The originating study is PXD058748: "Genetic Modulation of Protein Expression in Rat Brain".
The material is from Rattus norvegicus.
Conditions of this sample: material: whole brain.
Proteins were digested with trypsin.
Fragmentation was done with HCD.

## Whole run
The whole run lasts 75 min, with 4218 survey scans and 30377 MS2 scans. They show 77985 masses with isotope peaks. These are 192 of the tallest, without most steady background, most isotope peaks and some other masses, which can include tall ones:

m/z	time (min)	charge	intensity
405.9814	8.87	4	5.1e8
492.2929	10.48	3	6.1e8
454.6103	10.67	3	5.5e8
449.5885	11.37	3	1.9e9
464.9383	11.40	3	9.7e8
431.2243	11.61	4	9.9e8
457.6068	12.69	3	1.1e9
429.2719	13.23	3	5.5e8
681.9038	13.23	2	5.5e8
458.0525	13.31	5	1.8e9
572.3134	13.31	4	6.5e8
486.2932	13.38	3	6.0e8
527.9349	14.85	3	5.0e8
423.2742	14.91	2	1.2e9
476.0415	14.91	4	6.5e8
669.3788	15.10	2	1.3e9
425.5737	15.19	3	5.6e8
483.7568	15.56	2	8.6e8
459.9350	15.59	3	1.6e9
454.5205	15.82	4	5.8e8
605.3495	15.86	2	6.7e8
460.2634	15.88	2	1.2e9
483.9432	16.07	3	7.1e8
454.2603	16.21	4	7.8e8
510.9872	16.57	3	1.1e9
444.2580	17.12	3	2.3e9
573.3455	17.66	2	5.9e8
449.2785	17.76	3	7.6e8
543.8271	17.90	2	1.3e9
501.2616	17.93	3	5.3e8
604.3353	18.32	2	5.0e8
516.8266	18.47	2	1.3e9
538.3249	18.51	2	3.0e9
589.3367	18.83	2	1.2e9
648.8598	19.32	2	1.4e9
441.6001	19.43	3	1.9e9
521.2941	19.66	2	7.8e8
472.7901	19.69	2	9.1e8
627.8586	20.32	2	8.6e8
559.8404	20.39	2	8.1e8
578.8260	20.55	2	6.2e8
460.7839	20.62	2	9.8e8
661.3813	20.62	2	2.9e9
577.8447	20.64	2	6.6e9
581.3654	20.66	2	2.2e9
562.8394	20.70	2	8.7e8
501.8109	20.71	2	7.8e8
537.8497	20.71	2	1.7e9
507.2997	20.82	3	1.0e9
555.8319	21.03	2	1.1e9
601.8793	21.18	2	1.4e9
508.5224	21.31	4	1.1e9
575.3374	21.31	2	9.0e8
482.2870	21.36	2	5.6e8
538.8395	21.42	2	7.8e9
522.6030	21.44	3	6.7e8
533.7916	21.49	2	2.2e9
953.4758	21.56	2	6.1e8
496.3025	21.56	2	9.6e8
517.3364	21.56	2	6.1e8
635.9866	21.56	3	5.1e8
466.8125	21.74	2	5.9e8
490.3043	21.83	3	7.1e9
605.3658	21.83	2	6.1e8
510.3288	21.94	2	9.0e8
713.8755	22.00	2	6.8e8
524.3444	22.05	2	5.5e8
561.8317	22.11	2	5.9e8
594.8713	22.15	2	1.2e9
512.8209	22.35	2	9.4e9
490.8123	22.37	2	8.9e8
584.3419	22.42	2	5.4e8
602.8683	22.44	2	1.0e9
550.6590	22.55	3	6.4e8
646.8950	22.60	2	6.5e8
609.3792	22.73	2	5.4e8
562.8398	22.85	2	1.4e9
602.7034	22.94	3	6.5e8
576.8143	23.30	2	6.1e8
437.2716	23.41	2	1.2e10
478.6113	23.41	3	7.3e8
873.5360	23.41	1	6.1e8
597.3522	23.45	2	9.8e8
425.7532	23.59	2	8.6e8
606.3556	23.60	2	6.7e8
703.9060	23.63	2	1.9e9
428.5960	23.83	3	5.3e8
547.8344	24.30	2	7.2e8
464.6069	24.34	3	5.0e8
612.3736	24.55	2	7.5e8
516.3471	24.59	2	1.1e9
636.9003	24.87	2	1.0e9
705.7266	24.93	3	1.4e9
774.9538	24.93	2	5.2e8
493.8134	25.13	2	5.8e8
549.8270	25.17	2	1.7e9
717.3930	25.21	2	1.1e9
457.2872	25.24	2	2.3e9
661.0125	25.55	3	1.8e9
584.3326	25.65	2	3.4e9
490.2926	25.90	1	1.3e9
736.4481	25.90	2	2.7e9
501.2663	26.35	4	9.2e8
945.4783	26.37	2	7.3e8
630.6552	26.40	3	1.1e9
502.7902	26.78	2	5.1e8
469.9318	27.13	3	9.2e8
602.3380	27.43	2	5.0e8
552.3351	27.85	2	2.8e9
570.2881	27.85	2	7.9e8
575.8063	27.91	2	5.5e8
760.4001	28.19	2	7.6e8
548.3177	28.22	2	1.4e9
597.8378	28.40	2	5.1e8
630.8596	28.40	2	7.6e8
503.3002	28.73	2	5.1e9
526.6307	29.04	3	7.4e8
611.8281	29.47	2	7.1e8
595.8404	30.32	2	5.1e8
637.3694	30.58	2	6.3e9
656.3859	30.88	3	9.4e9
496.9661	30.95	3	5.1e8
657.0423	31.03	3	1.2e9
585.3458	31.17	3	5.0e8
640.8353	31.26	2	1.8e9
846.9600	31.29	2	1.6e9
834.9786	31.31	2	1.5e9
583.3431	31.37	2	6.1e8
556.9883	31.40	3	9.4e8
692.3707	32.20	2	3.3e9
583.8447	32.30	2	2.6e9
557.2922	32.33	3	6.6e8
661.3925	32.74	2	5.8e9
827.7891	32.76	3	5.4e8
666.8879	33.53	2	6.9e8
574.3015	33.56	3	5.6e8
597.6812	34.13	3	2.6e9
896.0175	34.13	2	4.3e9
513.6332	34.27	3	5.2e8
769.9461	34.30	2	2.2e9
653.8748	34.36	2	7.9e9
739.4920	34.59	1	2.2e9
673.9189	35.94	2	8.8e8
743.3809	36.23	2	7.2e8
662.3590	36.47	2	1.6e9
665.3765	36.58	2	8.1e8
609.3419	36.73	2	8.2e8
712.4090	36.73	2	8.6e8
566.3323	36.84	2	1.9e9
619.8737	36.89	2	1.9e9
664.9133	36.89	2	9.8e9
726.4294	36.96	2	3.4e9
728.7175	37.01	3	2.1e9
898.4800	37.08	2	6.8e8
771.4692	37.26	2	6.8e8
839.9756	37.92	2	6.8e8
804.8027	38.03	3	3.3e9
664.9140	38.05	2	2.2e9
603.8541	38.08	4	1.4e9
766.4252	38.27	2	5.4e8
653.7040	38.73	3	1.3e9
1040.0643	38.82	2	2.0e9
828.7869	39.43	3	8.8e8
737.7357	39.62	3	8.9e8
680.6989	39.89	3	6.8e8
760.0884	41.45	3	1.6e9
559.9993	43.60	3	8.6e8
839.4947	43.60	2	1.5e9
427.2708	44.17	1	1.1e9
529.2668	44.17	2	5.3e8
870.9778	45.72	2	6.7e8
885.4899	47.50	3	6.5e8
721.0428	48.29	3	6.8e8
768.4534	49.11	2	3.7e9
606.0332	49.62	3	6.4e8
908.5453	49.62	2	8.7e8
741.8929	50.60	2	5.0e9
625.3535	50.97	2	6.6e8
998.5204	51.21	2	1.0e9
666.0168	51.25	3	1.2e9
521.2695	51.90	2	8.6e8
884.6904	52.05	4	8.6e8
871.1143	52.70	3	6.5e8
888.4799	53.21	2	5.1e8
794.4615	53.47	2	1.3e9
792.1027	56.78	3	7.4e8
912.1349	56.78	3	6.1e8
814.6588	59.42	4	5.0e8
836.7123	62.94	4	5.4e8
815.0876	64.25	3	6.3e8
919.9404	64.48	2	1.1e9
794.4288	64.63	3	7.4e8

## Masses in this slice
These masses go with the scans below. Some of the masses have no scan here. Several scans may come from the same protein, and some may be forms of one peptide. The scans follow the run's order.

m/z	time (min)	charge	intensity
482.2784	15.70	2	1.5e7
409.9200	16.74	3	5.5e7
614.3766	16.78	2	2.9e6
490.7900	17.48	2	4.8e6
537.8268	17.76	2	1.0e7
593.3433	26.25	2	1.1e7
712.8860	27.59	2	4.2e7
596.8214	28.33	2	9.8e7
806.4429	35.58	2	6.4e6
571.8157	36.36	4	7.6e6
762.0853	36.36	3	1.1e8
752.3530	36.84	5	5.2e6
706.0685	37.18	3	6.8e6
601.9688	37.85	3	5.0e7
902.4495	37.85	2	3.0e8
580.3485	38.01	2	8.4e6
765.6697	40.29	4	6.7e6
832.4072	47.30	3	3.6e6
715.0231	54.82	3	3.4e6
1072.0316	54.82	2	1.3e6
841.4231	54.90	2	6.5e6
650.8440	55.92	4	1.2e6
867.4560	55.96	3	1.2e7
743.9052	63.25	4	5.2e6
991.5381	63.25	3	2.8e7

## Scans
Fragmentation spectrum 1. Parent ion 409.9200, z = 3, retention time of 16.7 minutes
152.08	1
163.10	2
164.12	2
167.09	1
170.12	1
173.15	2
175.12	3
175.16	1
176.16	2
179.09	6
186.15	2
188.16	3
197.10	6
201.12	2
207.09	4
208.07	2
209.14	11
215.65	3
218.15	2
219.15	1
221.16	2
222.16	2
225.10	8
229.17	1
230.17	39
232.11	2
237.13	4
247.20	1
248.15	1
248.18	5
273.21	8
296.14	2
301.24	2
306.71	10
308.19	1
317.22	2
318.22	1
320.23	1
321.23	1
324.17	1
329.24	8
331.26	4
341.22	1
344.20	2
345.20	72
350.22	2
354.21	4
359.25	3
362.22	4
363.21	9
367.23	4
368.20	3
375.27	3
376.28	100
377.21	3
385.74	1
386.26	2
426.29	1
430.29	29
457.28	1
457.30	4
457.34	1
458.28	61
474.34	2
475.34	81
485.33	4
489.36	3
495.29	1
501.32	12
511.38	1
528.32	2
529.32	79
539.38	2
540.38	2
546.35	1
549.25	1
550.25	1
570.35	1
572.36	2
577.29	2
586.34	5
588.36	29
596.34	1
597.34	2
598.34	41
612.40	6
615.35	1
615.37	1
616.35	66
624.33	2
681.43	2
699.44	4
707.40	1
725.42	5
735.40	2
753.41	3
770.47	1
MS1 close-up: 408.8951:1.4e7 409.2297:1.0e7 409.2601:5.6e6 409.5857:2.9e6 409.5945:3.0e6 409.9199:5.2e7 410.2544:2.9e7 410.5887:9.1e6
Fragment annotation: 376.28 (y1) | 475.34 (y2) | 612.40 (y3) | 306.71 (y3++) | 699.44 (y4) | 350.22 (y4++) | 770.47 (y5) | 385.74 (y5++) | 345.20 (b1) | 458.28 (b2) | 529.32 (b3) | 616.35 (b4) | 753.41 (b5) | 377.21 (b5++) | 359.25 (y1-NH3) | 457.34 (y2-H2O) | 681.43 (y4-H2O) | 341.22 (y4-H2O++) | 598.34 (b4-H2O) | 735.40 (b5-H2O) | 368.20 (b5-H2O++) | 430.29 (a2) | 501.32 (a3) | 588.36 (a4) | 725.42 (a5) | 197.10 (internal-SH-CO) | 207.09 (internal-SH-H2O) | 209.14 (internal-HV-CO) | 225.10 (internal-SH) | 237.13 (internal-HV) | 296.14 (internal-ASH) | 324.17 (internal-SHV) | 230.17 (cleaved tag)
Putative peptide: (tmt)-DIASHVK(tmt) (prob. 99%)
Protein: Plexin-A4 (Plxna4, D3ZES7)

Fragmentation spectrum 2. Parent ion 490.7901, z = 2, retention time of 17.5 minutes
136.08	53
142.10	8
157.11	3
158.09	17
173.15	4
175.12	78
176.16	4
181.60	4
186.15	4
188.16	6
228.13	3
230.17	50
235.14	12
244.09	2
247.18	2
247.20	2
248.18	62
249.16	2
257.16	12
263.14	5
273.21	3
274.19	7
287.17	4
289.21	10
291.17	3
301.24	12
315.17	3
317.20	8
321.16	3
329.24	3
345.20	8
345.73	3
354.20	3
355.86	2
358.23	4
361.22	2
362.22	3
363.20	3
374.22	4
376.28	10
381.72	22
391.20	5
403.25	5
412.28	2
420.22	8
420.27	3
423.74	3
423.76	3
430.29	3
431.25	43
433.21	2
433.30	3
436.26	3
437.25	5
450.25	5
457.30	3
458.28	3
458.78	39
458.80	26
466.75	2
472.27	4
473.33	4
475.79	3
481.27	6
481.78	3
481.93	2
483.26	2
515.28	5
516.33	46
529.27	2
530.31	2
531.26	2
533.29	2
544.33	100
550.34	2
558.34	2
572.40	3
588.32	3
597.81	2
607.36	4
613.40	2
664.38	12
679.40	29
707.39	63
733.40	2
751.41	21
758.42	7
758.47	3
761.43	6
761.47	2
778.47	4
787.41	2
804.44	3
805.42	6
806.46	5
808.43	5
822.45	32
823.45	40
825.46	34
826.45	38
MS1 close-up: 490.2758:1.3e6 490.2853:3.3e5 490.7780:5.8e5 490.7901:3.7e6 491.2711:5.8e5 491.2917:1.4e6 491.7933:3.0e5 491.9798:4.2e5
Fragment annotation: 175.12 (y1) | 274.19 (y2) | 437.25 (y3) | 550.34 (y4) | 607.36 (y5) | 664.38 (y6) | 317.20 (b1) | 374.22 (b2) | 431.25 (b3) | 544.33 (b4) | 707.39 (b5) | 806.46 (b6) | 157.11 (y1-H2O) | 158.09 (y1-NH3) | 257.16 (y2-NH3) | 420.22 (y3-NH3) | 289.21 (a1) | 403.25 (a3) | 516.33 (a4) | 679.40 (a5) | 778.47 (a6) | 481.78 (p-H2O++) | 228.13 (internal-GGL) | 391.20 (internal-GGLY) | 136.08 (imm Y) | 230.17 (cleaved tag)
Putative peptide: (tmt)-SGGLYVR (prob. 99%)
Protein: CST complex subunit CTC1 (Ctc1, A0A8I6AE77)

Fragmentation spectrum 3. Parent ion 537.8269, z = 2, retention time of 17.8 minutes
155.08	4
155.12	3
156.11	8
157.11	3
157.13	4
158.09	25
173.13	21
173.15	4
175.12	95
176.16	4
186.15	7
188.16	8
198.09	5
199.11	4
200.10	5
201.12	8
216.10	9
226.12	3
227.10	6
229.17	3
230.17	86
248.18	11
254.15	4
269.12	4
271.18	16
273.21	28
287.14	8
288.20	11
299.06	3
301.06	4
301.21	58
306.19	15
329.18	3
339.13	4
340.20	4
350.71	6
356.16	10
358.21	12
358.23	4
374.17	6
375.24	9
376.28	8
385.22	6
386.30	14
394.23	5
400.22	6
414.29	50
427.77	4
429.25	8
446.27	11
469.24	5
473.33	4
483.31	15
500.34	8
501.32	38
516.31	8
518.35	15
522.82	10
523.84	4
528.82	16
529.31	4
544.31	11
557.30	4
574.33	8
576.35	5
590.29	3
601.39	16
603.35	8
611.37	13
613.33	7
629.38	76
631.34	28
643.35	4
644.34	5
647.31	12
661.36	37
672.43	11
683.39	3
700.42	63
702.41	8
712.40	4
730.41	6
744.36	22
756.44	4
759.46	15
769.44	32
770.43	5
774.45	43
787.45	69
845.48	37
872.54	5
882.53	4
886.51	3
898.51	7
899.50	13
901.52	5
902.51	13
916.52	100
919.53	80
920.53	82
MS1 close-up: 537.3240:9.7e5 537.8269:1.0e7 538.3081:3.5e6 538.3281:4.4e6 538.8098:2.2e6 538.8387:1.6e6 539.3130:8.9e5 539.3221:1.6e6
Fragment annotation: 175.12 (y1) | 288.20 (y2) | 375.24 (y3) | 446.27 (y4) | 574.33 (y5) | 661.36 (y6) | 774.45 (y7) | 301.21 (b1) | 414.29 (b2) | 501.32 (b3) | 629.38 (b4) | 700.42 (b5) | 787.45 (b6) | 157.11 (y1-H2O) | 158.09 (y1-NH3) | 271.18 (y2-NH3) | 358.21 (y3-NH3) | 429.25 (y4-NH3) | 557.30 (y5-NH3) | 643.35 (y6-H2O) | 644.34 (y6-NH3) | 756.44 (y7-H2O) | 483.31 (b3-H2O) | 611.37 (b4-H2O) | 683.39 (b5-NH3) | 769.44 (b6-H2O) | 770.43 (b6-NH3) | 882.53 (b7-H2O) | 273.21 (a1) | 386.30 (a2) | 473.33 (a3) | 601.39 (a4) | 672.43 (a5) | 759.46 (a6) | 528.82 (p-H2O++) | 529.31 (p-NH3++) | 173.13 (internal-IS-CO) | 198.09 (internal-SQ-H2O) | 200.10 (internal-QA) | 201.12 (internal-IS) | 216.10 (internal-SQ) | 269.12 (internal-SQA-H2O) | 287.14 (internal-SQA) | 329.18 (internal-ISQ) | 374.17 (internal-SQAS) | 400.22 (internal-ISQA) | 230.17 (cleaved tag)
Putative peptide: (tmt)-AISQASIR (prob. 99%)
Protein: CST complex subunit CTC1 (Ctc1, A0A8I6AE77)

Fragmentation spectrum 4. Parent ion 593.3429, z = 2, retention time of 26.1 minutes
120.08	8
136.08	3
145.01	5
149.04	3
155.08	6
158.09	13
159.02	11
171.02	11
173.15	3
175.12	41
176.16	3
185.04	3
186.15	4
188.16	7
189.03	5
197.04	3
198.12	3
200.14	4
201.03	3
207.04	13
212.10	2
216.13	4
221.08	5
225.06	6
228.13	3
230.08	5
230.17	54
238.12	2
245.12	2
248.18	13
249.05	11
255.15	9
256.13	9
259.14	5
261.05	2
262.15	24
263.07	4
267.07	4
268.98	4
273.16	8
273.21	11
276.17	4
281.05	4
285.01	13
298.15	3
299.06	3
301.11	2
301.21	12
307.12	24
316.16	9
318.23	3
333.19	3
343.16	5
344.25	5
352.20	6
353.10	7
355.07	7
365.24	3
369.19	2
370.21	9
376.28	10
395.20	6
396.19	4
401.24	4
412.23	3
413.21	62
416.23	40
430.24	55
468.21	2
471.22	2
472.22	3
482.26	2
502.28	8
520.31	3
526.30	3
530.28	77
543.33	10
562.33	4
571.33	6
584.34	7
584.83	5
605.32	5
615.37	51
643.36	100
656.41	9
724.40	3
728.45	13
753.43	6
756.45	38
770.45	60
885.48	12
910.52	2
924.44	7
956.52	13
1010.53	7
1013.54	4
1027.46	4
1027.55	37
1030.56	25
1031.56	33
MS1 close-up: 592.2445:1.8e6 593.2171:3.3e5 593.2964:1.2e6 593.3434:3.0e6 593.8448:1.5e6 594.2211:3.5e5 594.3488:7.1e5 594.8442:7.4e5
Fragment annotation: 175.12 (y1) | 276.17 (y2) | 333.19 (y3) | 430.24 (y4) | 543.33 (y5) | 656.41 (y6) | 770.45 (y7) | 885.48 (y8) | 301.21 (b1) | 416.23 (b2) | 530.28 (b3) | 643.36 (b4) | 756.45 (b5) | 910.52 (b7) | 158.09 (y1-NH3) | 259.14 (y2-NH3) | 316.16 (y3-NH3) | 412.23 (y4-H2O) | 413.21 (y4-NH3) | 526.30 (y5-NH3) | 753.43 (y7-NH3) | 273.21 (a1) | 502.28 (a3) | 615.37 (a4) | 728.45 (a5) | 584.34 (p-H2O++) | 584.83 (p-NH3++) | 155.08 (internal-PG) | 200.14 (internal-NL-CO) | 228.13 (internal-NL) | 230.08 (internal-DN) | 238.12 (internal-PGT-H2O) | 256.13 (internal-PGT) | 343.16 (internal-DNL) | 230.17 (cleaved tag)
Putative peptide: (tmt)-ADNLIPGTR (prob. 99%)
Protein: Inositol-3-phosphate synthase 1 (Isyna1, Q6AYK3)

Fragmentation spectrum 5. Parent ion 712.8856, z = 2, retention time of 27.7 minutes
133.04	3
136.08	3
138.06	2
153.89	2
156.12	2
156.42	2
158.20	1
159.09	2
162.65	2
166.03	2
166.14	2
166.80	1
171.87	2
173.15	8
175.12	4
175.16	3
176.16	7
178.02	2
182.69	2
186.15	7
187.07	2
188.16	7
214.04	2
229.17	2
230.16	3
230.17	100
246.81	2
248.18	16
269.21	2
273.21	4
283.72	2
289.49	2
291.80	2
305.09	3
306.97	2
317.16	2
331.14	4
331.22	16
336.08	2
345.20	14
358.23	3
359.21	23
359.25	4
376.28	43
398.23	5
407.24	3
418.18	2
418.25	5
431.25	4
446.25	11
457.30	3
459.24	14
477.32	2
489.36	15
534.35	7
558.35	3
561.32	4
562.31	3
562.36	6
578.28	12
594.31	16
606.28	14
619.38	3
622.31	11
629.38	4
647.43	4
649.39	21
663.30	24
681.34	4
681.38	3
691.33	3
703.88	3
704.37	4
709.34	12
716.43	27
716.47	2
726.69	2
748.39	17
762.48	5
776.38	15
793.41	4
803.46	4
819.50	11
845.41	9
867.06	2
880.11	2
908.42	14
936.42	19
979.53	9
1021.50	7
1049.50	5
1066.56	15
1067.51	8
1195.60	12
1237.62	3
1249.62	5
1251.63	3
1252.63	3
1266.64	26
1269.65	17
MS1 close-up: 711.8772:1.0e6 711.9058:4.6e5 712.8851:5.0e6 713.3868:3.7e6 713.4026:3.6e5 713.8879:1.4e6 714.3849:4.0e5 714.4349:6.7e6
Fragment annotation: 376.28 (y1) | 489.36 (y2) | 649.39 (y3) | 762.48 (y4) | 819.50 (y5) | 979.53 (y6) | 1066.56 (y7) | 359.21 (b1) | 446.25 (b2) | 606.28 (b3) | 663.30 (b4) | 776.38 (b5) | 936.42 (b6) | 1049.50 (b7) | 359.25 (y1-NH3) | 331.22 (a1) | 418.25 (a2) | 578.28 (a3) | 748.39 (a5) | 908.42 (a6) | 1021.50 (a7) | 703.88 (p-H2O++) | 704.37 (p-NH3++) | 305.09 (internal-SC(cam)G) | 331.14 (internal-C(cam)GL) | 418.18 (internal-SC(cam)GL) | 133.04 (imm C(cam)) | 230.17 (cleaved tag)
Putative peptide: (tmt)-ESC(cam)GLC(cam)LK(tmt) (prob. 99%)
Protein: Plexin-A4 (Plxna4, D3ZES7)
Apparently also in the isolation window: (tmt)-DNYSPGWK(tmt), charge 2, m/z 712.88; its peaks: 459.24 (b2) | 562.36 (y2) | 619.38 (y3) | 622.31 (b3) | 709.34 (b4) | 716.43 (y4) | 803.46 (y5)

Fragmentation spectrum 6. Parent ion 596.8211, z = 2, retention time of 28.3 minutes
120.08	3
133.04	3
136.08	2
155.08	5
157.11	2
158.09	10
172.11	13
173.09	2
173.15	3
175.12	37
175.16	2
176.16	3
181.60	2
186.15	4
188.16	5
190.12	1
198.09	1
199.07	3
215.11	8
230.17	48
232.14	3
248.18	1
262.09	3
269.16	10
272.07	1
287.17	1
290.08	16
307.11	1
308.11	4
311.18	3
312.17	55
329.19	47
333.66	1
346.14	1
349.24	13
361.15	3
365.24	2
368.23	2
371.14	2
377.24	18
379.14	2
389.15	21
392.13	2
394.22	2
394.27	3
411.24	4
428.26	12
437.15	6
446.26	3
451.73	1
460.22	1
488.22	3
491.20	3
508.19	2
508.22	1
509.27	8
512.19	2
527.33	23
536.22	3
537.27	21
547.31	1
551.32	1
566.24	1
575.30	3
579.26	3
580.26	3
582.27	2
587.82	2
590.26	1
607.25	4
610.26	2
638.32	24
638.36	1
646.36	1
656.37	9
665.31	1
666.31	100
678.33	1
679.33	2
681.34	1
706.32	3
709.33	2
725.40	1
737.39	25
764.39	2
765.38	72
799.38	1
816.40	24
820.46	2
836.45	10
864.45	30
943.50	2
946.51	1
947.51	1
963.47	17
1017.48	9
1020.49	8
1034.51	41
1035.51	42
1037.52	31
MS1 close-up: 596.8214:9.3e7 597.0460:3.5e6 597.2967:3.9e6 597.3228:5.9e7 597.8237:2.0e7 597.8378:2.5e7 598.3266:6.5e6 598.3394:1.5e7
Fragment annotation: 175.12 (y1) | 232.14 (y2) | 329.19 (y3) | 428.26 (y4) | 527.33 (y5) | 656.37 (y6) | 816.40 (y7) | 377.24 (b1) | 537.27 (b2) | 666.31 (b3) | 765.38 (b4) | 864.45 (b5) | 157.11 (y1-H2O) | 158.09 (y1-NH3) | 215.11 (y2-NH3) | 311.18 (y3-H2O) | 312.17 (y3-NH3) | 411.24 (y4-NH3) | 638.36 (y6-H2O) | 799.38 (y7-NH3) | 943.50 (b6-H2O) | 349.24 (a1) | 509.27 (a2) | 638.32 (a3) | 737.39 (a4) | 836.45 (a5) | 587.82 (p-H2O++) | 155.08 (internal-PG) | 262.09 (internal-C(cam)E-CO) | 272.07 (internal-C(cam)E-H2O) | 290.08 (internal-C(cam)E) | 371.14 (internal-C(cam)EV-H2O) | 389.15 (internal-C(cam)EV) | 488.22 (internal-C(cam)EVV) | 120.08 (imm F) | 133.04 (imm C(cam)) | 230.17 (cleaved tag)
Putative peptide: (tmt)-FC(cam)EVVPGR (prob. 99%)
Protein: Inositol-3-phosphate synthase 1 (Isyna1, Q6AYK3)

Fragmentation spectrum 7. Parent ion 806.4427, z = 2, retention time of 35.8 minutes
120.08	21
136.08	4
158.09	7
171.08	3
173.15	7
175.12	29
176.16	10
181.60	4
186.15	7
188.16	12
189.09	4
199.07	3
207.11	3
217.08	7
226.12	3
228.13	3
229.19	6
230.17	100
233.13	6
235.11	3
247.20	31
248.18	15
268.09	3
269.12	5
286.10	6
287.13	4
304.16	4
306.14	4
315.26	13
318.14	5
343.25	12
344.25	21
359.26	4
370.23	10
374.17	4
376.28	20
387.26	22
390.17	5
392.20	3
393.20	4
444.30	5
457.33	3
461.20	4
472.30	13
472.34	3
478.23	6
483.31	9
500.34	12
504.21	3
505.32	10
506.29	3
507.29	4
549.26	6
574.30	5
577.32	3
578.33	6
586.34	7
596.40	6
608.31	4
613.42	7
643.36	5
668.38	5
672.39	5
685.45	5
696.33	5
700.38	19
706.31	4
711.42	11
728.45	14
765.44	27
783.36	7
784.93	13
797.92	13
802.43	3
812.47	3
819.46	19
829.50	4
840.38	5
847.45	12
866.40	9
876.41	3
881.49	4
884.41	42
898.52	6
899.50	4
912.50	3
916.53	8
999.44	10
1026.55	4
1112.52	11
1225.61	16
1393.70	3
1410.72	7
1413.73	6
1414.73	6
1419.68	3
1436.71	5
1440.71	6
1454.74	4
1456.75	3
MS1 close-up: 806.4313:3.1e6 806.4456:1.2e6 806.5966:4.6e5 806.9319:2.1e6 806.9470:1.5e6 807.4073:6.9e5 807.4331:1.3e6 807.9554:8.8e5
Fragment annotation: 376.28 (y1) | 505.32 (y2) | 668.38 (y3) | 765.44 (y4) | 912.50 (y5) | 1026.55 (y7) | 343.25 (b1) | 472.30 (b2) | 586.34 (b3) | 643.36 (b4) | 700.38 (b5) | 847.45 (b6) | 315.26 (a1) | 444.30 (a2) | 672.39 (a5) | 819.46 (a6) | 390.17 (internal-PYE) | 120.08 (imm F) | 136.08 (imm Y) | 230.17 (cleaved tag)
Putative peptide: (tmt)-LENGGFPYEK(tmt) (prob. 99%)
Protein: Migration and invasion enhancer 1 (Mien1, D3ZSU7)

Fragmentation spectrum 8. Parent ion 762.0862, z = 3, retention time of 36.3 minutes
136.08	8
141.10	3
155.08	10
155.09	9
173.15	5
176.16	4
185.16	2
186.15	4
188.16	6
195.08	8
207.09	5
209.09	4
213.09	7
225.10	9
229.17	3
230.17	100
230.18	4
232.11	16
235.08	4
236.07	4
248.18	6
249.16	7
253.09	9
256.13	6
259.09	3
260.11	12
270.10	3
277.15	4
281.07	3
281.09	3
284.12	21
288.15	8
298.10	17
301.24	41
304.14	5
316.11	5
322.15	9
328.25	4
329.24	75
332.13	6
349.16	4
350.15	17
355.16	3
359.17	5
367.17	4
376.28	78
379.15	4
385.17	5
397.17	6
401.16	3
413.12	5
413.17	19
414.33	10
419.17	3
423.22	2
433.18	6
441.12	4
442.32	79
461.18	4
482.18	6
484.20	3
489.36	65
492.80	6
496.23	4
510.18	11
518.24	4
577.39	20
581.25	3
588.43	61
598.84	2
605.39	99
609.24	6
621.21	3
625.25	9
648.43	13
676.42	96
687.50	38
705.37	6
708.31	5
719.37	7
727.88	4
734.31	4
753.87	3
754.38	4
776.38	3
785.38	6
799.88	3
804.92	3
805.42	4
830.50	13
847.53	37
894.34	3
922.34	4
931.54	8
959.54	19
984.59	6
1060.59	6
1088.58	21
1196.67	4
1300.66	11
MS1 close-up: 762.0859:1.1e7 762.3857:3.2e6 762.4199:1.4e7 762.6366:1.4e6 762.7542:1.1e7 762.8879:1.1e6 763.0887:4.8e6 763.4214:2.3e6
Fragment annotation: 376.28 (y1) | 489.36 (y2) | 588.43 (y3) | 687.50 (y4) | 847.53 (y5) | 984.59 (y6) | 492.80 (y6++) | 1196.67 (y8) | 598.84 (y8++) | 727.88 (y10++) | 804.92 (y12++) | 329.24 (b1) | 442.32 (b2) | 605.39 (b3) | 676.42 (b4) | 830.50 (b6) | 959.54 (b7) | 1088.58 (b8) | 1300.66 (b10) | 719.37 (b11++) | 301.24 (a1) | 414.33 (a2) | 577.39 (a3) | 648.43 (a4) | 931.54 (a7) | 1060.59 (a8) | 155.08 (internal-PG) | 213.09 (internal-PD) | 225.10 (internal-DH-CO) | 232.11 (internal-C(cam)V-CO) | 249.16 (internal-LY-CO) | 253.09 (internal-DH) | 259.09 (internal-EE) | 260.11 (internal-C(cam)V) | 270.10 (internal-HC(cam)-CO) | 277.15 (internal-LY) | 284.12 (internal-PGE) | 298.10 (internal-HC(cam)) | 316.11 (internal-GEE) | 350.15 (internal-PDH) | 355.16 (internal-APGE) | 359.17 (internal-C(cam)VV) | 397.17 (internal-HC(cam)V) | 413.12 (internal-DHC(cam)) | 413.17 (internal-PGEE) | 496.23 (internal-HC(cam)VV) | 510.18 (internal-PDHC(cam)) | 609.24 (internal-PDHC(cam)V) | 625.25 (internal-PGEEPD) | 708.31 (internal-PDHC(cam)VV) | 136.08 (imm Y) | 230.17 (cleaved tag) | 805.42 (y12++ 13C)
Putative peptide: (tmt)-VLYAPGEEPDHC(cam)VVIK(tmt) (prob. 99%)
Protein: Inositol-3-phosphate synthase 1 (Isyna1, Q6AYK3)

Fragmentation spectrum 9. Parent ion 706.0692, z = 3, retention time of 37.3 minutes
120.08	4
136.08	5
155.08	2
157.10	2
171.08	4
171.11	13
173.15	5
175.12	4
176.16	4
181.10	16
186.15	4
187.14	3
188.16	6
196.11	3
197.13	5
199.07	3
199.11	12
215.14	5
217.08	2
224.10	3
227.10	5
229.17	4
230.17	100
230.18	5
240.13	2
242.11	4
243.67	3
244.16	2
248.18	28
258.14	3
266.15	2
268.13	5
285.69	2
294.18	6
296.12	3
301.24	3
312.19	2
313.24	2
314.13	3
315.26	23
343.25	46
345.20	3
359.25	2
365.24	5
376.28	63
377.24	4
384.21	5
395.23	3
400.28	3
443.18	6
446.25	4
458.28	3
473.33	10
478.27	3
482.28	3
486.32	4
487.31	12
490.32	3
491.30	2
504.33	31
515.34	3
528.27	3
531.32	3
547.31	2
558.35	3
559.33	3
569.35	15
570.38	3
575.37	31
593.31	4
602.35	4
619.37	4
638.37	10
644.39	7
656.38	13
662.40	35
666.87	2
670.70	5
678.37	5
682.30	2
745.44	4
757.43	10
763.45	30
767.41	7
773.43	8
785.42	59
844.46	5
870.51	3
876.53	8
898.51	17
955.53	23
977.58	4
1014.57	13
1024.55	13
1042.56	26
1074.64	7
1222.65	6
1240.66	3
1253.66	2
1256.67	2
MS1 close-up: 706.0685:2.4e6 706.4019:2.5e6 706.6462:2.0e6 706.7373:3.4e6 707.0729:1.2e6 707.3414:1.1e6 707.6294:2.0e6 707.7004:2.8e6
Fragment annotation: 376.28 (y1) | 504.33 (y2) | 575.37 (y3) | 662.40 (y4) | 763.45 (y5) | 876.53 (y6) | 977.58 (y7) | 1074.64 (y8) | 343.25 (b1) | 569.35 (b3) | 656.38 (b4) | 785.42 (b5) | 898.51 (b6) | 955.53 (b7) | 1042.56 (b8) | 1240.66 (b10) | 359.25 (y1-NH3) | 486.32 (y2-H2O) | 487.31 (y2-NH3) | 244.16 (y2-NH3++) | 558.35 (y3-NH3) | 745.44 (y5-H2O) | 638.37 (b4-H2O) | 767.41 (b5-H2O) | 1024.55 (b8-H2O) | 1222.65 (b10-H2O) | 315.26 (a1) | 757.43 (a5) | 870.51 (a6) | 1014.57 (a8) | 171.11 (internal-LG) | 181.10 (internal-PT-H2O) | 187.14 (internal-TL-CO) | 197.13 (internal-TL-H2O) | 199.07 (internal-ES-H2O) | 199.11 (internal-PT) | 215.14 (internal-TL) | 217.08 (internal-ES) | 224.10 (internal-GSP-H2O) | 227.10 (internal-PE) | 240.13 (internal-LGS-H2O) | 242.11 (internal-GSP) | 258.14 (internal-LGS) | 294.18 (internal-PTL-H2O) | 296.12 (internal-PES-H2O) | 312.19 (internal-PTL) | 314.13 (internal-PES) | 443.18 (internal-PESE) | 230.17 (cleaved tag)
Putative peptide: (tmt)-IPESELGSPTLTSAQK(tmt) (prob. 99%)
Protein: Protein TANC2 (Tanc2, A0A8L2R2A4)

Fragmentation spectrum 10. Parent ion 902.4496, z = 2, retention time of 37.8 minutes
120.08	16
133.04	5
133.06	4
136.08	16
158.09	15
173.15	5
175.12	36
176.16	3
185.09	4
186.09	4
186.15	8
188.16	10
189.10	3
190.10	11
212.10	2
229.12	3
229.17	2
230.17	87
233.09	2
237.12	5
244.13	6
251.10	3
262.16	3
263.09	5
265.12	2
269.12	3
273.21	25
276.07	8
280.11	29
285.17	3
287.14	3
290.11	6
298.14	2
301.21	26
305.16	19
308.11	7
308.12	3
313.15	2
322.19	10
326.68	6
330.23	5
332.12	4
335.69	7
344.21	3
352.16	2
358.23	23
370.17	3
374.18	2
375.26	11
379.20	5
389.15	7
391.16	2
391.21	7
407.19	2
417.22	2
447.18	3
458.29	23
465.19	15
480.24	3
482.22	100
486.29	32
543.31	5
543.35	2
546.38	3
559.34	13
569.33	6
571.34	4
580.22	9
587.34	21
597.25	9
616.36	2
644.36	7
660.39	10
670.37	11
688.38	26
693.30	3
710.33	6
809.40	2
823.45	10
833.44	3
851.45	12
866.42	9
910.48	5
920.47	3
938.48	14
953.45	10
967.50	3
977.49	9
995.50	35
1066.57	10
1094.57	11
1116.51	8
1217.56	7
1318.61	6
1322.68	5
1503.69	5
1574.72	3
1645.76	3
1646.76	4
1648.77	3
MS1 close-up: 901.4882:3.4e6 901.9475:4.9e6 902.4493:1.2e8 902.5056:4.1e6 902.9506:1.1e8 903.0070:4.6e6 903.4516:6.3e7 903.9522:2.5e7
Fragment annotation: 175.12 (y1) | 322.19 (y2) | 482.22 (y3) | 597.25 (y4) | 710.33 (y5) | 809.40 (y6) | 866.42 (y7) | 953.45 (y8) | 1116.51 (y9) | 1217.56 (y10) | 1318.61 (y11) | 1503.69 (y13) | 301.21 (b1) | 358.23 (b2) | 486.29 (b3) | 587.34 (b4) | 688.38 (b5) | 851.45 (b6) | 938.48 (b7) | 995.50 (b8) | 1094.57 (b9) | 1322.68 (b11) | 158.09 (y1-NH3) | 305.16 (y2-NH3) | 465.19 (y3-NH3) | 580.22 (y4-NH3) | 693.30 (y5-NH3) | 569.33 (b4-H2O) | 670.37 (b5-H2O) | 833.44 (b6-H2O) | 920.47 (b7-H2O) | 977.49 (b8-H2O) | 273.21 (a1) | 330.23 (a2) | 458.29 (a3) | 559.34 (a4) | 660.39 (a5) | 823.45 (a6) | 910.48 (a7) | 967.50 (a8) | 1066.57 (a9) | 186.09 (internal-GQ) | 229.12 (internal-ID) | 233.09 (internal-YS-H2O) | 237.12 (internal-TY-CO) | 244.13 (internal-SGV) | 251.10 (internal-YS) | 265.12 (internal-TY) | 269.12 (internal-GQT-H2O) | 276.07 (internal-DC(cam)) | 280.11 (internal-C(cam)F-CO) | 287.14 (internal-GQT) | 290.11 (internal-YSG-H2O) | 308.11 (internal-C(cam)F) | 308.12 (internal-YSG) | 389.15 (internal-IDC(cam)) | 407.19 (internal-YSGV) | 120.08 (imm F) | 133.04 (imm C(cam)) | 136.08 (imm Y) | 230.17 (cleaved tag)
Putative peptide: (tmt)-AGQTTYSGVIDC(cam)FR (prob. 99%)
Protein: Electrogenic aspartate/glutamate antiporter SLC25A12, mitochondrial (Slc25a12, F1LX07)

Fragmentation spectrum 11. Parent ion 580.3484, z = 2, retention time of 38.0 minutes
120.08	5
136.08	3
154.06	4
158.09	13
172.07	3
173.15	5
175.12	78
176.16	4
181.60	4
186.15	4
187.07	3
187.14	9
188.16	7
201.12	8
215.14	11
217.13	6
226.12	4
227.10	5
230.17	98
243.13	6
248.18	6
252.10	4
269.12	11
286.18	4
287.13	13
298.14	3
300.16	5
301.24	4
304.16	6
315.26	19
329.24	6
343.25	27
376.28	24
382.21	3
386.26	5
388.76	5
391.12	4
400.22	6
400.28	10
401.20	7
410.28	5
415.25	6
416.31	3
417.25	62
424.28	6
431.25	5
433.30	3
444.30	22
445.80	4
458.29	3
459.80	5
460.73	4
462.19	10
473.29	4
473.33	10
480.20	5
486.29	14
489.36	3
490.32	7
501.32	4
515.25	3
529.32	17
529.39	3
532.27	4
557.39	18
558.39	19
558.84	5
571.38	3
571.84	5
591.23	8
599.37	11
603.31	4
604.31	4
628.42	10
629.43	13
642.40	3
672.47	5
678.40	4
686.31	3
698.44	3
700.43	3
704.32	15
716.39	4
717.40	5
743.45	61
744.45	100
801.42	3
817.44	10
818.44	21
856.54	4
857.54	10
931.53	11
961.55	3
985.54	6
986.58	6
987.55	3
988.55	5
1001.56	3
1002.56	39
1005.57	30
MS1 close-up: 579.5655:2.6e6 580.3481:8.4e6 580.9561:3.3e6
Fragment annotation: 175.12 (y1) | 304.16 (y2) | 417.25 (y3) | 532.27 (y4) | 603.31 (y5) | 716.39 (y6) | 817.44 (y7) | 343.25 (b1) | 444.30 (b2) | 557.39 (b3) | 628.42 (b4) | 743.45 (b5) | 856.54 (b6) | 158.09 (y1-NH3) | 287.13 (y2-NH3) | 400.22 (y3-NH3) | 515.25 (y4-NH3) | 315.26 (a1) | 416.31 (a2) | 529.39 (a3) | 286.18 (internal-TLA) | 300.16 (internal-LAD) | 401.20 (internal-TLAD) | 230.17 (cleaved tag)
Putative peptide: (tmt)-LTLADIER (prob. 99%)
Protein: Electrogenic aspartate/glutamate antiporter SLC25A12, mitochondrial (Slc25a12, F1LX07)

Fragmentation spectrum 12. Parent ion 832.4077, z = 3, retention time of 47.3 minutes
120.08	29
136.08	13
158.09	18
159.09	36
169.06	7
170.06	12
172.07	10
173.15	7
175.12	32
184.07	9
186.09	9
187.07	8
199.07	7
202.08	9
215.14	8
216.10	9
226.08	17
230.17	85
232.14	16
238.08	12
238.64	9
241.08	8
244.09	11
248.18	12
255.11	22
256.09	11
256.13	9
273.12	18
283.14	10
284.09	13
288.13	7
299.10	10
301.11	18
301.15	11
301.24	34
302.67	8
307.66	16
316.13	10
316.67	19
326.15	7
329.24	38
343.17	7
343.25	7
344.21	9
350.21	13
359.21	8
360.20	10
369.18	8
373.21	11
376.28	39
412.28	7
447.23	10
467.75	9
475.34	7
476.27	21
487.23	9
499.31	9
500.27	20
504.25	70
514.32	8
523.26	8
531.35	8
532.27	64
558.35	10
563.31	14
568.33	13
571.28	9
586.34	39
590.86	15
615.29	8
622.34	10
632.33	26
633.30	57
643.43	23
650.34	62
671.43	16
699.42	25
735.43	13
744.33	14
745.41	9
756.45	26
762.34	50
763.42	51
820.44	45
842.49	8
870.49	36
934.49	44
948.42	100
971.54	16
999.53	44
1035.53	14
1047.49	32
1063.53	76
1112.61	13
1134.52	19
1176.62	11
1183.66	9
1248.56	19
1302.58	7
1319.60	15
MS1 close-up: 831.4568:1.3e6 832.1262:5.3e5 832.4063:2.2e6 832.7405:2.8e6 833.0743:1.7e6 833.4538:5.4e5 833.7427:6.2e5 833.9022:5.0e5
Fragment annotation: 175.12 (y1) | 232.14 (y2) | 360.20 (y3) | 447.23 (y4) | 504.25 (y5) | 633.30 (y6) | 762.34 (y7) | 948.42 (y8) | 1047.49 (y9) | 1134.52 (y10) | 1248.56 (y11) | 1319.60 (y12) | 329.24 (b1) | 476.27 (b2) | 563.31 (b3) | 650.34 (b4) | 763.42 (b5) | 820.44 (b6) | 934.49 (b7) | 1063.53 (b8) | 1176.62 (b9) | 158.09 (y1-NH3) | 343.17 (y3-NH3) | 487.23 (y5-NH3) | 615.29 (y6-H2O) | 744.33 (y7-H2O) | 1302.58 (y12-NH3) | 412.28 (b2-CH4SO) | 499.31 (b3-CH4SO) | 586.34 (b4-CH4SO) | 632.33 (b4-H2O) | 699.42 (b5-CH4SO) | 745.41 (b5-H2O) | 756.45 (b6-CH4SO) | 870.49 (b7-CH4SO) | 999.53 (b8-CH4SO) | 1112.61 (b9-CH4SO) | 1183.66 (b10-CH4SO) | 301.24 (a1) | 622.34 (a4) | 735.43 (a5) | 1035.53 (a8) | 169.06 (internal-EG-H2O) | 172.07 (internal-GN) | 184.07 (internal-NS-H2O) | 186.09 (internal-AN) | 187.07 (internal-EG) | 202.08 (internal-NS) | 216.10 (internal-SQ) | 226.08 (internal-NE-H2O) | 244.09 (internal-NE) | 255.11 (internal-ANS-H2O) | 273.12 (internal-ANS) | 283.14 (internal-NSV-H2O) | 288.13 (internal-WE-CO) | 301.11 (internal-GNE) | 301.15 (internal-NSV) | 316.13 (internal-WE) | 159.09 (imm W) | 230.17 (cleaved tag)
Putative peptide: (tmt)-VM(ox)SSIGNELANSVWEEGSQGR (prob. 99%)
Protein: ArfGAP with GTPase domain, ankyrin repeat and PH domain 1 (Agap1, A0A8I6AWZ3)

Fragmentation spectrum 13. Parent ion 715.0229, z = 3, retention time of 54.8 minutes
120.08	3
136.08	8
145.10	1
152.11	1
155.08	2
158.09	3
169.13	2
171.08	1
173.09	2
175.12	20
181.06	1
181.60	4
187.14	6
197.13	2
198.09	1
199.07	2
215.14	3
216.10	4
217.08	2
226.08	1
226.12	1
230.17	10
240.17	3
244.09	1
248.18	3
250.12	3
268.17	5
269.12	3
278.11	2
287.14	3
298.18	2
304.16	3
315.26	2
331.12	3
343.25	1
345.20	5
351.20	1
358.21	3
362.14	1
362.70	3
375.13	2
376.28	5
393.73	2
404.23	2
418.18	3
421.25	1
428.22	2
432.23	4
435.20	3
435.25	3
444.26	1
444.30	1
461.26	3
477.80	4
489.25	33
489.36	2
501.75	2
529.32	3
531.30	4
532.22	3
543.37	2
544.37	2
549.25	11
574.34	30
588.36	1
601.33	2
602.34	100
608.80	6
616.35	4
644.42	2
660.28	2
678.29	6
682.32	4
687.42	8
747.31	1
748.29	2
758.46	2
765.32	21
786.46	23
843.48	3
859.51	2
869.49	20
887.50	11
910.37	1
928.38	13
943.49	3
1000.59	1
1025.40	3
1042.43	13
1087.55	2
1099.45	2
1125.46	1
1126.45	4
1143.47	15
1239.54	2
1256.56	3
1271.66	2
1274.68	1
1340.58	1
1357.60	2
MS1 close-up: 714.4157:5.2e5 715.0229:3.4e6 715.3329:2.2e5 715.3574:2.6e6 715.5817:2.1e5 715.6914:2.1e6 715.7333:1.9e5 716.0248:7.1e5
Fragment annotation: 175.12 (y1) | 304.16 (y2) | 435.20 (y3) | 549.25 (y4) | 678.29 (y5) | 765.32 (y6) | 928.38 (y7) | 1042.43 (y8) | 1143.47 (y9) | 1256.56 (y10) | 1357.60 (y11) | 345.20 (b1) | 432.23 (b2) | 489.25 (b3) | 602.34 (b4) | 786.46 (b6) | 887.50 (b7) | 1000.59 (b8) | 158.09 (y1-NH3) | 287.14 (y2-NH3) | 418.18 (y3-NH3) | 532.22 (y4-NH3) | 660.28 (y5-H2O) | 747.31 (y6-H2O) | 748.29 (y6-NH3) | 910.37 (y7-H2O) | 1025.40 (y8-NH3) | 1125.46 (y9-H2O) | 1126.45 (y9-NH3) | 1239.54 (y10-NH3) | 1340.58 (y11-NH3) | 869.49 (b7-H2O) | 404.23 (a2) | 461.26 (a3) | 574.34 (a4) | 758.46 (a6) | 859.51 (a7) | 145.10 (internal-AT-CO) | 155.08 (internal-AT-H2O) | 173.09 (internal-AT) | 187.14 (internal-TL-CO) | 197.13 (internal-TL-H2O) | 198.09 (internal-TN-H2O) | 199.07 (internal-SE-H2O) | 215.14 (internal-TL) | 216.10 (internal-TN) | 217.08 (internal-SE) | 226.08 (internal-EN-H2O) | 244.09 (internal-EN) | 250.12 (internal-NY-CO) | 278.11 (internal-NY) | 331.12 (internal-SEN) | 375.13 (internal-ENM) | 136.08 (imm Y) | 230.17 (cleaved tag)
Putative peptide: (tmt)-DSGIIATLTNYSENMER (prob. 99%)
Protein: Protein TANC2 (Tanc2, A0A8L2R2A4)

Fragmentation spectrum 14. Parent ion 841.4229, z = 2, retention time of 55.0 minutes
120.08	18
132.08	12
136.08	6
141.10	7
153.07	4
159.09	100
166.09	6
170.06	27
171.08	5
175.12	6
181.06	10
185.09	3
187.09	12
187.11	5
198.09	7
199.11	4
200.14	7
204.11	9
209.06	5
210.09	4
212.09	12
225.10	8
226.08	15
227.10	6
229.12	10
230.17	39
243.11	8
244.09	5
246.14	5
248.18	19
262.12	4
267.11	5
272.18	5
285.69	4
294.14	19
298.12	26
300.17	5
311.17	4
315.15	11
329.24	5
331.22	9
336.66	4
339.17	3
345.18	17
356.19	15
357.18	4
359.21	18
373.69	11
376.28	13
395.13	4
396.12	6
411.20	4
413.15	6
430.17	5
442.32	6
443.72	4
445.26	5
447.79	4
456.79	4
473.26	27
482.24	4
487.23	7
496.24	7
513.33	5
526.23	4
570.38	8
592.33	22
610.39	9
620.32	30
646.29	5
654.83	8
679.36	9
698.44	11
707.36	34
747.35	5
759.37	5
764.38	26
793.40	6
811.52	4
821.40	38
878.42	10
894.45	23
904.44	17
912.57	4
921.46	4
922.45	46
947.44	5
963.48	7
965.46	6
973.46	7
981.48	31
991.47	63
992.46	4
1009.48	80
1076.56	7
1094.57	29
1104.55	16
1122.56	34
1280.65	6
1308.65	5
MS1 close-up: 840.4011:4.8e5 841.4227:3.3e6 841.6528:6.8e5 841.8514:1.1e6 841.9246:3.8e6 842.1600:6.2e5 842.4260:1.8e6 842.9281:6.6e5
Fragment annotation: 246.14 (y2) | 359.21 (b1) | 473.26 (b2) | 620.32 (b3) | 707.36 (b4) | 764.38 (b5) | 821.40 (b6) | 922.45 (b7) | 1009.48 (b8) | 1122.56 (b9) | 1308.65 (b10) | 229.12 (y2-NH3) | 356.19 (y3-H2O) | 357.18 (y3-NH3) | 747.35 (b5-NH3) | 904.44 (b7-H2O) | 991.47 (b8-H2O) | 992.46 (b8-NH3) | 1104.55 (b9-H2O) | 331.22 (a1) | 445.26 (a2) | 592.33 (a3) | 679.36 (a4) | 793.40 (a6) | 894.45 (a7) | 981.48 (a8) | 1094.57 (a9) | 1280.65 (a10) | 243.11 (internal-QN) | 262.12 (internal-NF) | 272.18 (internal-LW-CO) | 300.17 (internal-LW) | 315.15 (internal-WQ) | 120.08 (imm F) | 159.09 (imm W) | 230.17 (cleaved tag)
Putative peptide: (tmt)-ENFSGGTSLWQNI (prob. 99%)
Protein: Calcium/calmodulin-dependent protein kinase type II subunit delta (Camk2d, P15791)

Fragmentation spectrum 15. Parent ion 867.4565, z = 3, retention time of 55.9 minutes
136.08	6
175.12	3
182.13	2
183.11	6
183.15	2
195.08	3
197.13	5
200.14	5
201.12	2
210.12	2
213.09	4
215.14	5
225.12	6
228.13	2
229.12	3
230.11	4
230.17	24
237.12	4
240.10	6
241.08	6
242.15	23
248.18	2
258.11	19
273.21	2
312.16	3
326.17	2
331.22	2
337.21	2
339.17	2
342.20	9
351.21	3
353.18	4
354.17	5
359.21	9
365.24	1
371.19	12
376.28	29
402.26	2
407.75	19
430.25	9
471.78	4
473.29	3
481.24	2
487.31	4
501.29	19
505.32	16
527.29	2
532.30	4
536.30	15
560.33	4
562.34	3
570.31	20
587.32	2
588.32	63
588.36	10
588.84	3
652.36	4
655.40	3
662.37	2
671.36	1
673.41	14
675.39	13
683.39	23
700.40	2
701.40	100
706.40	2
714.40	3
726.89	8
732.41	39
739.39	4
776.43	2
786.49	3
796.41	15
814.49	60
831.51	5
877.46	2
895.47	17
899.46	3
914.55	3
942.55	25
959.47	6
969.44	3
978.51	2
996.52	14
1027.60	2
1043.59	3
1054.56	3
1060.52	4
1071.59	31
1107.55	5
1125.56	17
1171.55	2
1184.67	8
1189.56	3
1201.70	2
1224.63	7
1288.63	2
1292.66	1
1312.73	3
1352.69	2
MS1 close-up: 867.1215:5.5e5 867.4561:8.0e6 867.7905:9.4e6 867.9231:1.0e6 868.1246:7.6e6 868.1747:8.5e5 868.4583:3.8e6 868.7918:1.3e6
Fragment annotation: 376.28 (y1) | 505.32 (y2) | 652.36 (y3) | 739.39 (y4) | 796.41 (y5) | 959.47 (y6) | 1060.52 (y7) | 1189.56 (y8) | 1288.63 (y9) | 359.21 (b1) | 430.25 (b2) | 501.29 (b3) | 588.32 (b4) | 701.40 (b5) | 814.49 (b6) | 942.55 (b7) | 1071.59 (b8) | 1184.67 (b9) | 1312.73 (b10) | 487.31 (y2-H2O) | 588.36 (y3-CH4SO) | 675.39 (y4-CH4SO) | 732.41 (y5-CH4SO) | 895.47 (y6-CH4SO) | 996.52 (y7-CH4SO) | 1125.56 (y8-CH4SO) | 1171.55 (y8-H2O) | 1224.63 (y9-CH4SO) | 1352.69 (y10-CH4SO) | 570.31 (b4-H2O) | 683.39 (b5-H2O) | 1054.56 (b8-NH3) | 331.22 (a1) | 402.26 (a2) | 473.29 (a3) | 560.33 (a4) | 673.41 (a5) | 786.49 (a6) | 914.55 (a7) | 1043.59 (a8) | 183.11 (internal-SI-H2O) | 200.14 (internal-QV-CO) | 201.12 (internal-SI) | 228.13 (internal-QV) | 229.12 (internal-VE) | 230.11 (internal-AAS) | 240.10 (internal-QE-H2O) | 242.15 (internal-LQ) | 258.11 (internal-QE) | 353.18 (internal-LQE-H2O) | 371.19 (internal-LQE) | 136.08 (imm Y) | 230.17 (cleaved tag)
Putative peptide: (tmt)-EAASILQELQVETYGSM(ox)EK(tmt) (prob. 99%)
Protein: 26S proteasome non-ATPase regulatory subunit 12 (Psmd12, Q5XIC6)

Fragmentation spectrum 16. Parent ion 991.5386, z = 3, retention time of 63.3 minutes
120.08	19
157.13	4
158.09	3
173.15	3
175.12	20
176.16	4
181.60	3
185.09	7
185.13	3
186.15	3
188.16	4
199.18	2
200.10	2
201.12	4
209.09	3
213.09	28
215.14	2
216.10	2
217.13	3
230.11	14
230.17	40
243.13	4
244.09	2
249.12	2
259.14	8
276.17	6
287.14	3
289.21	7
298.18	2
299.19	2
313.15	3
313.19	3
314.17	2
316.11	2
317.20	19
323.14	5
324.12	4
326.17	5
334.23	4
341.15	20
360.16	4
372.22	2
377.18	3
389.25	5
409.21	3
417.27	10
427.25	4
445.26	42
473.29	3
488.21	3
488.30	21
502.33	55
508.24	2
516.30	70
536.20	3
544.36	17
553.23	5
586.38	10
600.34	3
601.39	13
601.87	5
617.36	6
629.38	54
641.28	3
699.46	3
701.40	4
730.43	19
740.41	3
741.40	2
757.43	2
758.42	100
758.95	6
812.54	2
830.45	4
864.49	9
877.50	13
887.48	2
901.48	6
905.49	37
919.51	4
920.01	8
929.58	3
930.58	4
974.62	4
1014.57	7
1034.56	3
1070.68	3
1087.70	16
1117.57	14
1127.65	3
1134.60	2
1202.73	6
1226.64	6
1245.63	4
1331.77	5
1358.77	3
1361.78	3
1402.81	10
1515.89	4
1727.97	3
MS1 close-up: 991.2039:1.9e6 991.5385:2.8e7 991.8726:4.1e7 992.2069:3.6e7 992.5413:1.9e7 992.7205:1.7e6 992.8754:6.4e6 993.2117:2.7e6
Fragment annotation: 175.12 (y1) | 276.17 (y2) | 389.25 (y3) | 502.33 (y4) | 617.36 (y5) | 974.62 (y6) | 1087.70 (y7) | 544.36 (y7++) | 1202.73 (y8) | 601.87 (y8++) | 1331.77 (y9) | 1402.81 (y10) | 1515.89 (y11) | 1727.97 (y13) | 864.49 (y13++) | 1034.56 (y16++) | 317.20 (b1) | 445.26 (b2) | 516.30 (b3) | 629.38 (b4) | 758.42 (b5) | 905.49 (b6) | 1117.57 (b8) | 1245.63 (b9) | 158.09 (y1-NH3) | 259.14 (y2-NH3) | 372.22 (y3-NH3) | 600.34 (y5-NH3) | 1070.68 (y7-NH3) | 919.51 (y14-H2O++) | 920.01 (y14-NH3++) | 427.25 (b2-H2O) | 740.41 (b5-H2O) | 741.40 (b5-NH3) | 887.48 (b6-H2O) | 289.21 (a1) | 417.27 (a2) | 488.30 (a3) | 601.39 (a4) | 730.43 (a5) | 877.50 (a6) | 157.13 (internal-AL-CO) | 185.09 (internal-PD-CO) | 185.13 (internal-AL) | 200.10 (internal-QA) | 213.09 (internal-PD) | 215.14 (internal-IT) | 216.10 (internal-DQ-CO) | 243.13 (internal-LE) | 244.09 (internal-DQ) | 313.19 (internal-QAL) | 314.17 (internal-ALE) | 316.11 (internal-AED) | 326.17 (internal-PDI) | 341.15 (internal-PDQ) | 360.16 (internal-FPD) | 473.29 (internal-K(tmt)D) | 488.21 (internal-FPDQ) | 553.23 (internal-PDQPD) | 586.38 (internal-DLK(tmt)) | 641.28 (internal-PDIAED) | 699.46 (internal-LK(tmt)DL) | 701.40 (internal-DLK(tmt)D) | 120.08 (imm F) | 230.17 (cleaved tag)
Putative peptide: (tmt)-SQALEFPDQPDIAEDLK(tmt)DLITR (prob. 99%)
Protein: Calcium/calmodulin-dependent protein kinase kinase 2 (Camkk2, O88831)

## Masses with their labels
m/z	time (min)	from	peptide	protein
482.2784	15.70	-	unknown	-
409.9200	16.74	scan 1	(tmt)-DIASHVK(tmt)	Plxna4
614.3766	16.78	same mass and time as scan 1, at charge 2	(tmt)-DIASHVK(tmt)	Plxna4
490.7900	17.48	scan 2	(tmt)-SGGLYVR	Ctc1
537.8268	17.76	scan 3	(tmt)-AISQASIR	Ctc1
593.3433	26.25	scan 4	(tmt)-ADNLIPGTR	Isyna1
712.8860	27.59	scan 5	(tmt)-ESC(cam)GLC(cam)LK(tmt)	Plxna4
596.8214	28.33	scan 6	(tmt)-FC(cam)EVVPGR	Isyna1
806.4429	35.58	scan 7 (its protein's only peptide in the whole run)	(tmt)-LENGGFPYEK(tmt)	Mien1 (rests on one peptide)
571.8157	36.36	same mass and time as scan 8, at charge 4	(tmt)-VLYAPGEEPDHC(cam)VVIK(tmt)	Isyna1
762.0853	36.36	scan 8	(tmt)-VLYAPGEEPDHC(cam)VVIK(tmt)	Isyna1
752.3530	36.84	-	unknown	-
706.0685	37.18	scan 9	(tmt)-IPESELGSPTLTSAQK(tmt)	Tanc2
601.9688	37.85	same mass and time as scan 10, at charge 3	(tmt)-AGQTTYSGVIDC(cam)FR	Slc25a12
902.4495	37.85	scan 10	(tmt)-AGQTTYSGVIDC(cam)FR	Slc25a12
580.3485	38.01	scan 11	(tmt)-LTLADIER	Slc25a12
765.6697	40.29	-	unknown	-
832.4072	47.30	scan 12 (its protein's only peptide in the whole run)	(tmt)-VM(ox)SSIGNELANSVWEEGSQGR	Agap1 (rests on one peptide)
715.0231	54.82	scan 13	(tmt)-DSGIIATLTNYSENMER	Tanc2
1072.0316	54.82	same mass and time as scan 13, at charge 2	(tmt)-DSGIIATLTNYSENMER	Tanc2
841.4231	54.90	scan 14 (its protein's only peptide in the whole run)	(tmt)-ENFSGGTSLWQNI	Camk2d (rests on one peptide)
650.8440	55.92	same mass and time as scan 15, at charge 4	(tmt)-EAASILQELQVETYGSM(ox)EK(tmt)	Psmd12
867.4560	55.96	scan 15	(tmt)-EAASILQELQVETYGSM(ox)EK(tmt)	Psmd12
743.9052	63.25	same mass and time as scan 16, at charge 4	(tmt)-SQALEFPDQPDIAEDLK(tmt)DLITR	Camkk2
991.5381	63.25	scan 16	(tmt)-SQALEFPDQPDIAEDLK(tmt)DLITR	Camkk2

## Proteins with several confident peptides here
- Scans 1 and 5: 2 peptides of Plexin-A4 (Plxna4, D3ZES7). These scans cover residues 808-815 and 888-894 of its 1893 residues.
- Scans 2 and 3: 2 peptides of CST complex subunit CTC1 (Ctc1, A0A8I6AE77). These scans cover residues 137-143 and 1068-1075 of its 1218 residues.
- Scans 4, 6 and 8: 3 peptides of Inositol-3-phosphate synthase 1 (Isyna1, Q6AYK3). These scans cover residues 192-200, 234-241 and 369-384 of its 557 residues.
- Scans 9 and 13: 2 peptides of Protein TANC2 (Tanc2, A0A8L2R2A4). These scans cover residues 121-136 and 252-268 of its 2076 residues.
- Scans 10 and 11: 2 peptides of Electrogenic aspartate/glutamate antiporter SLC25A12, mitochondrial (Slc25a12, F1LX07). These scans cover residues 283-290 and 551-564 of its 676 residues.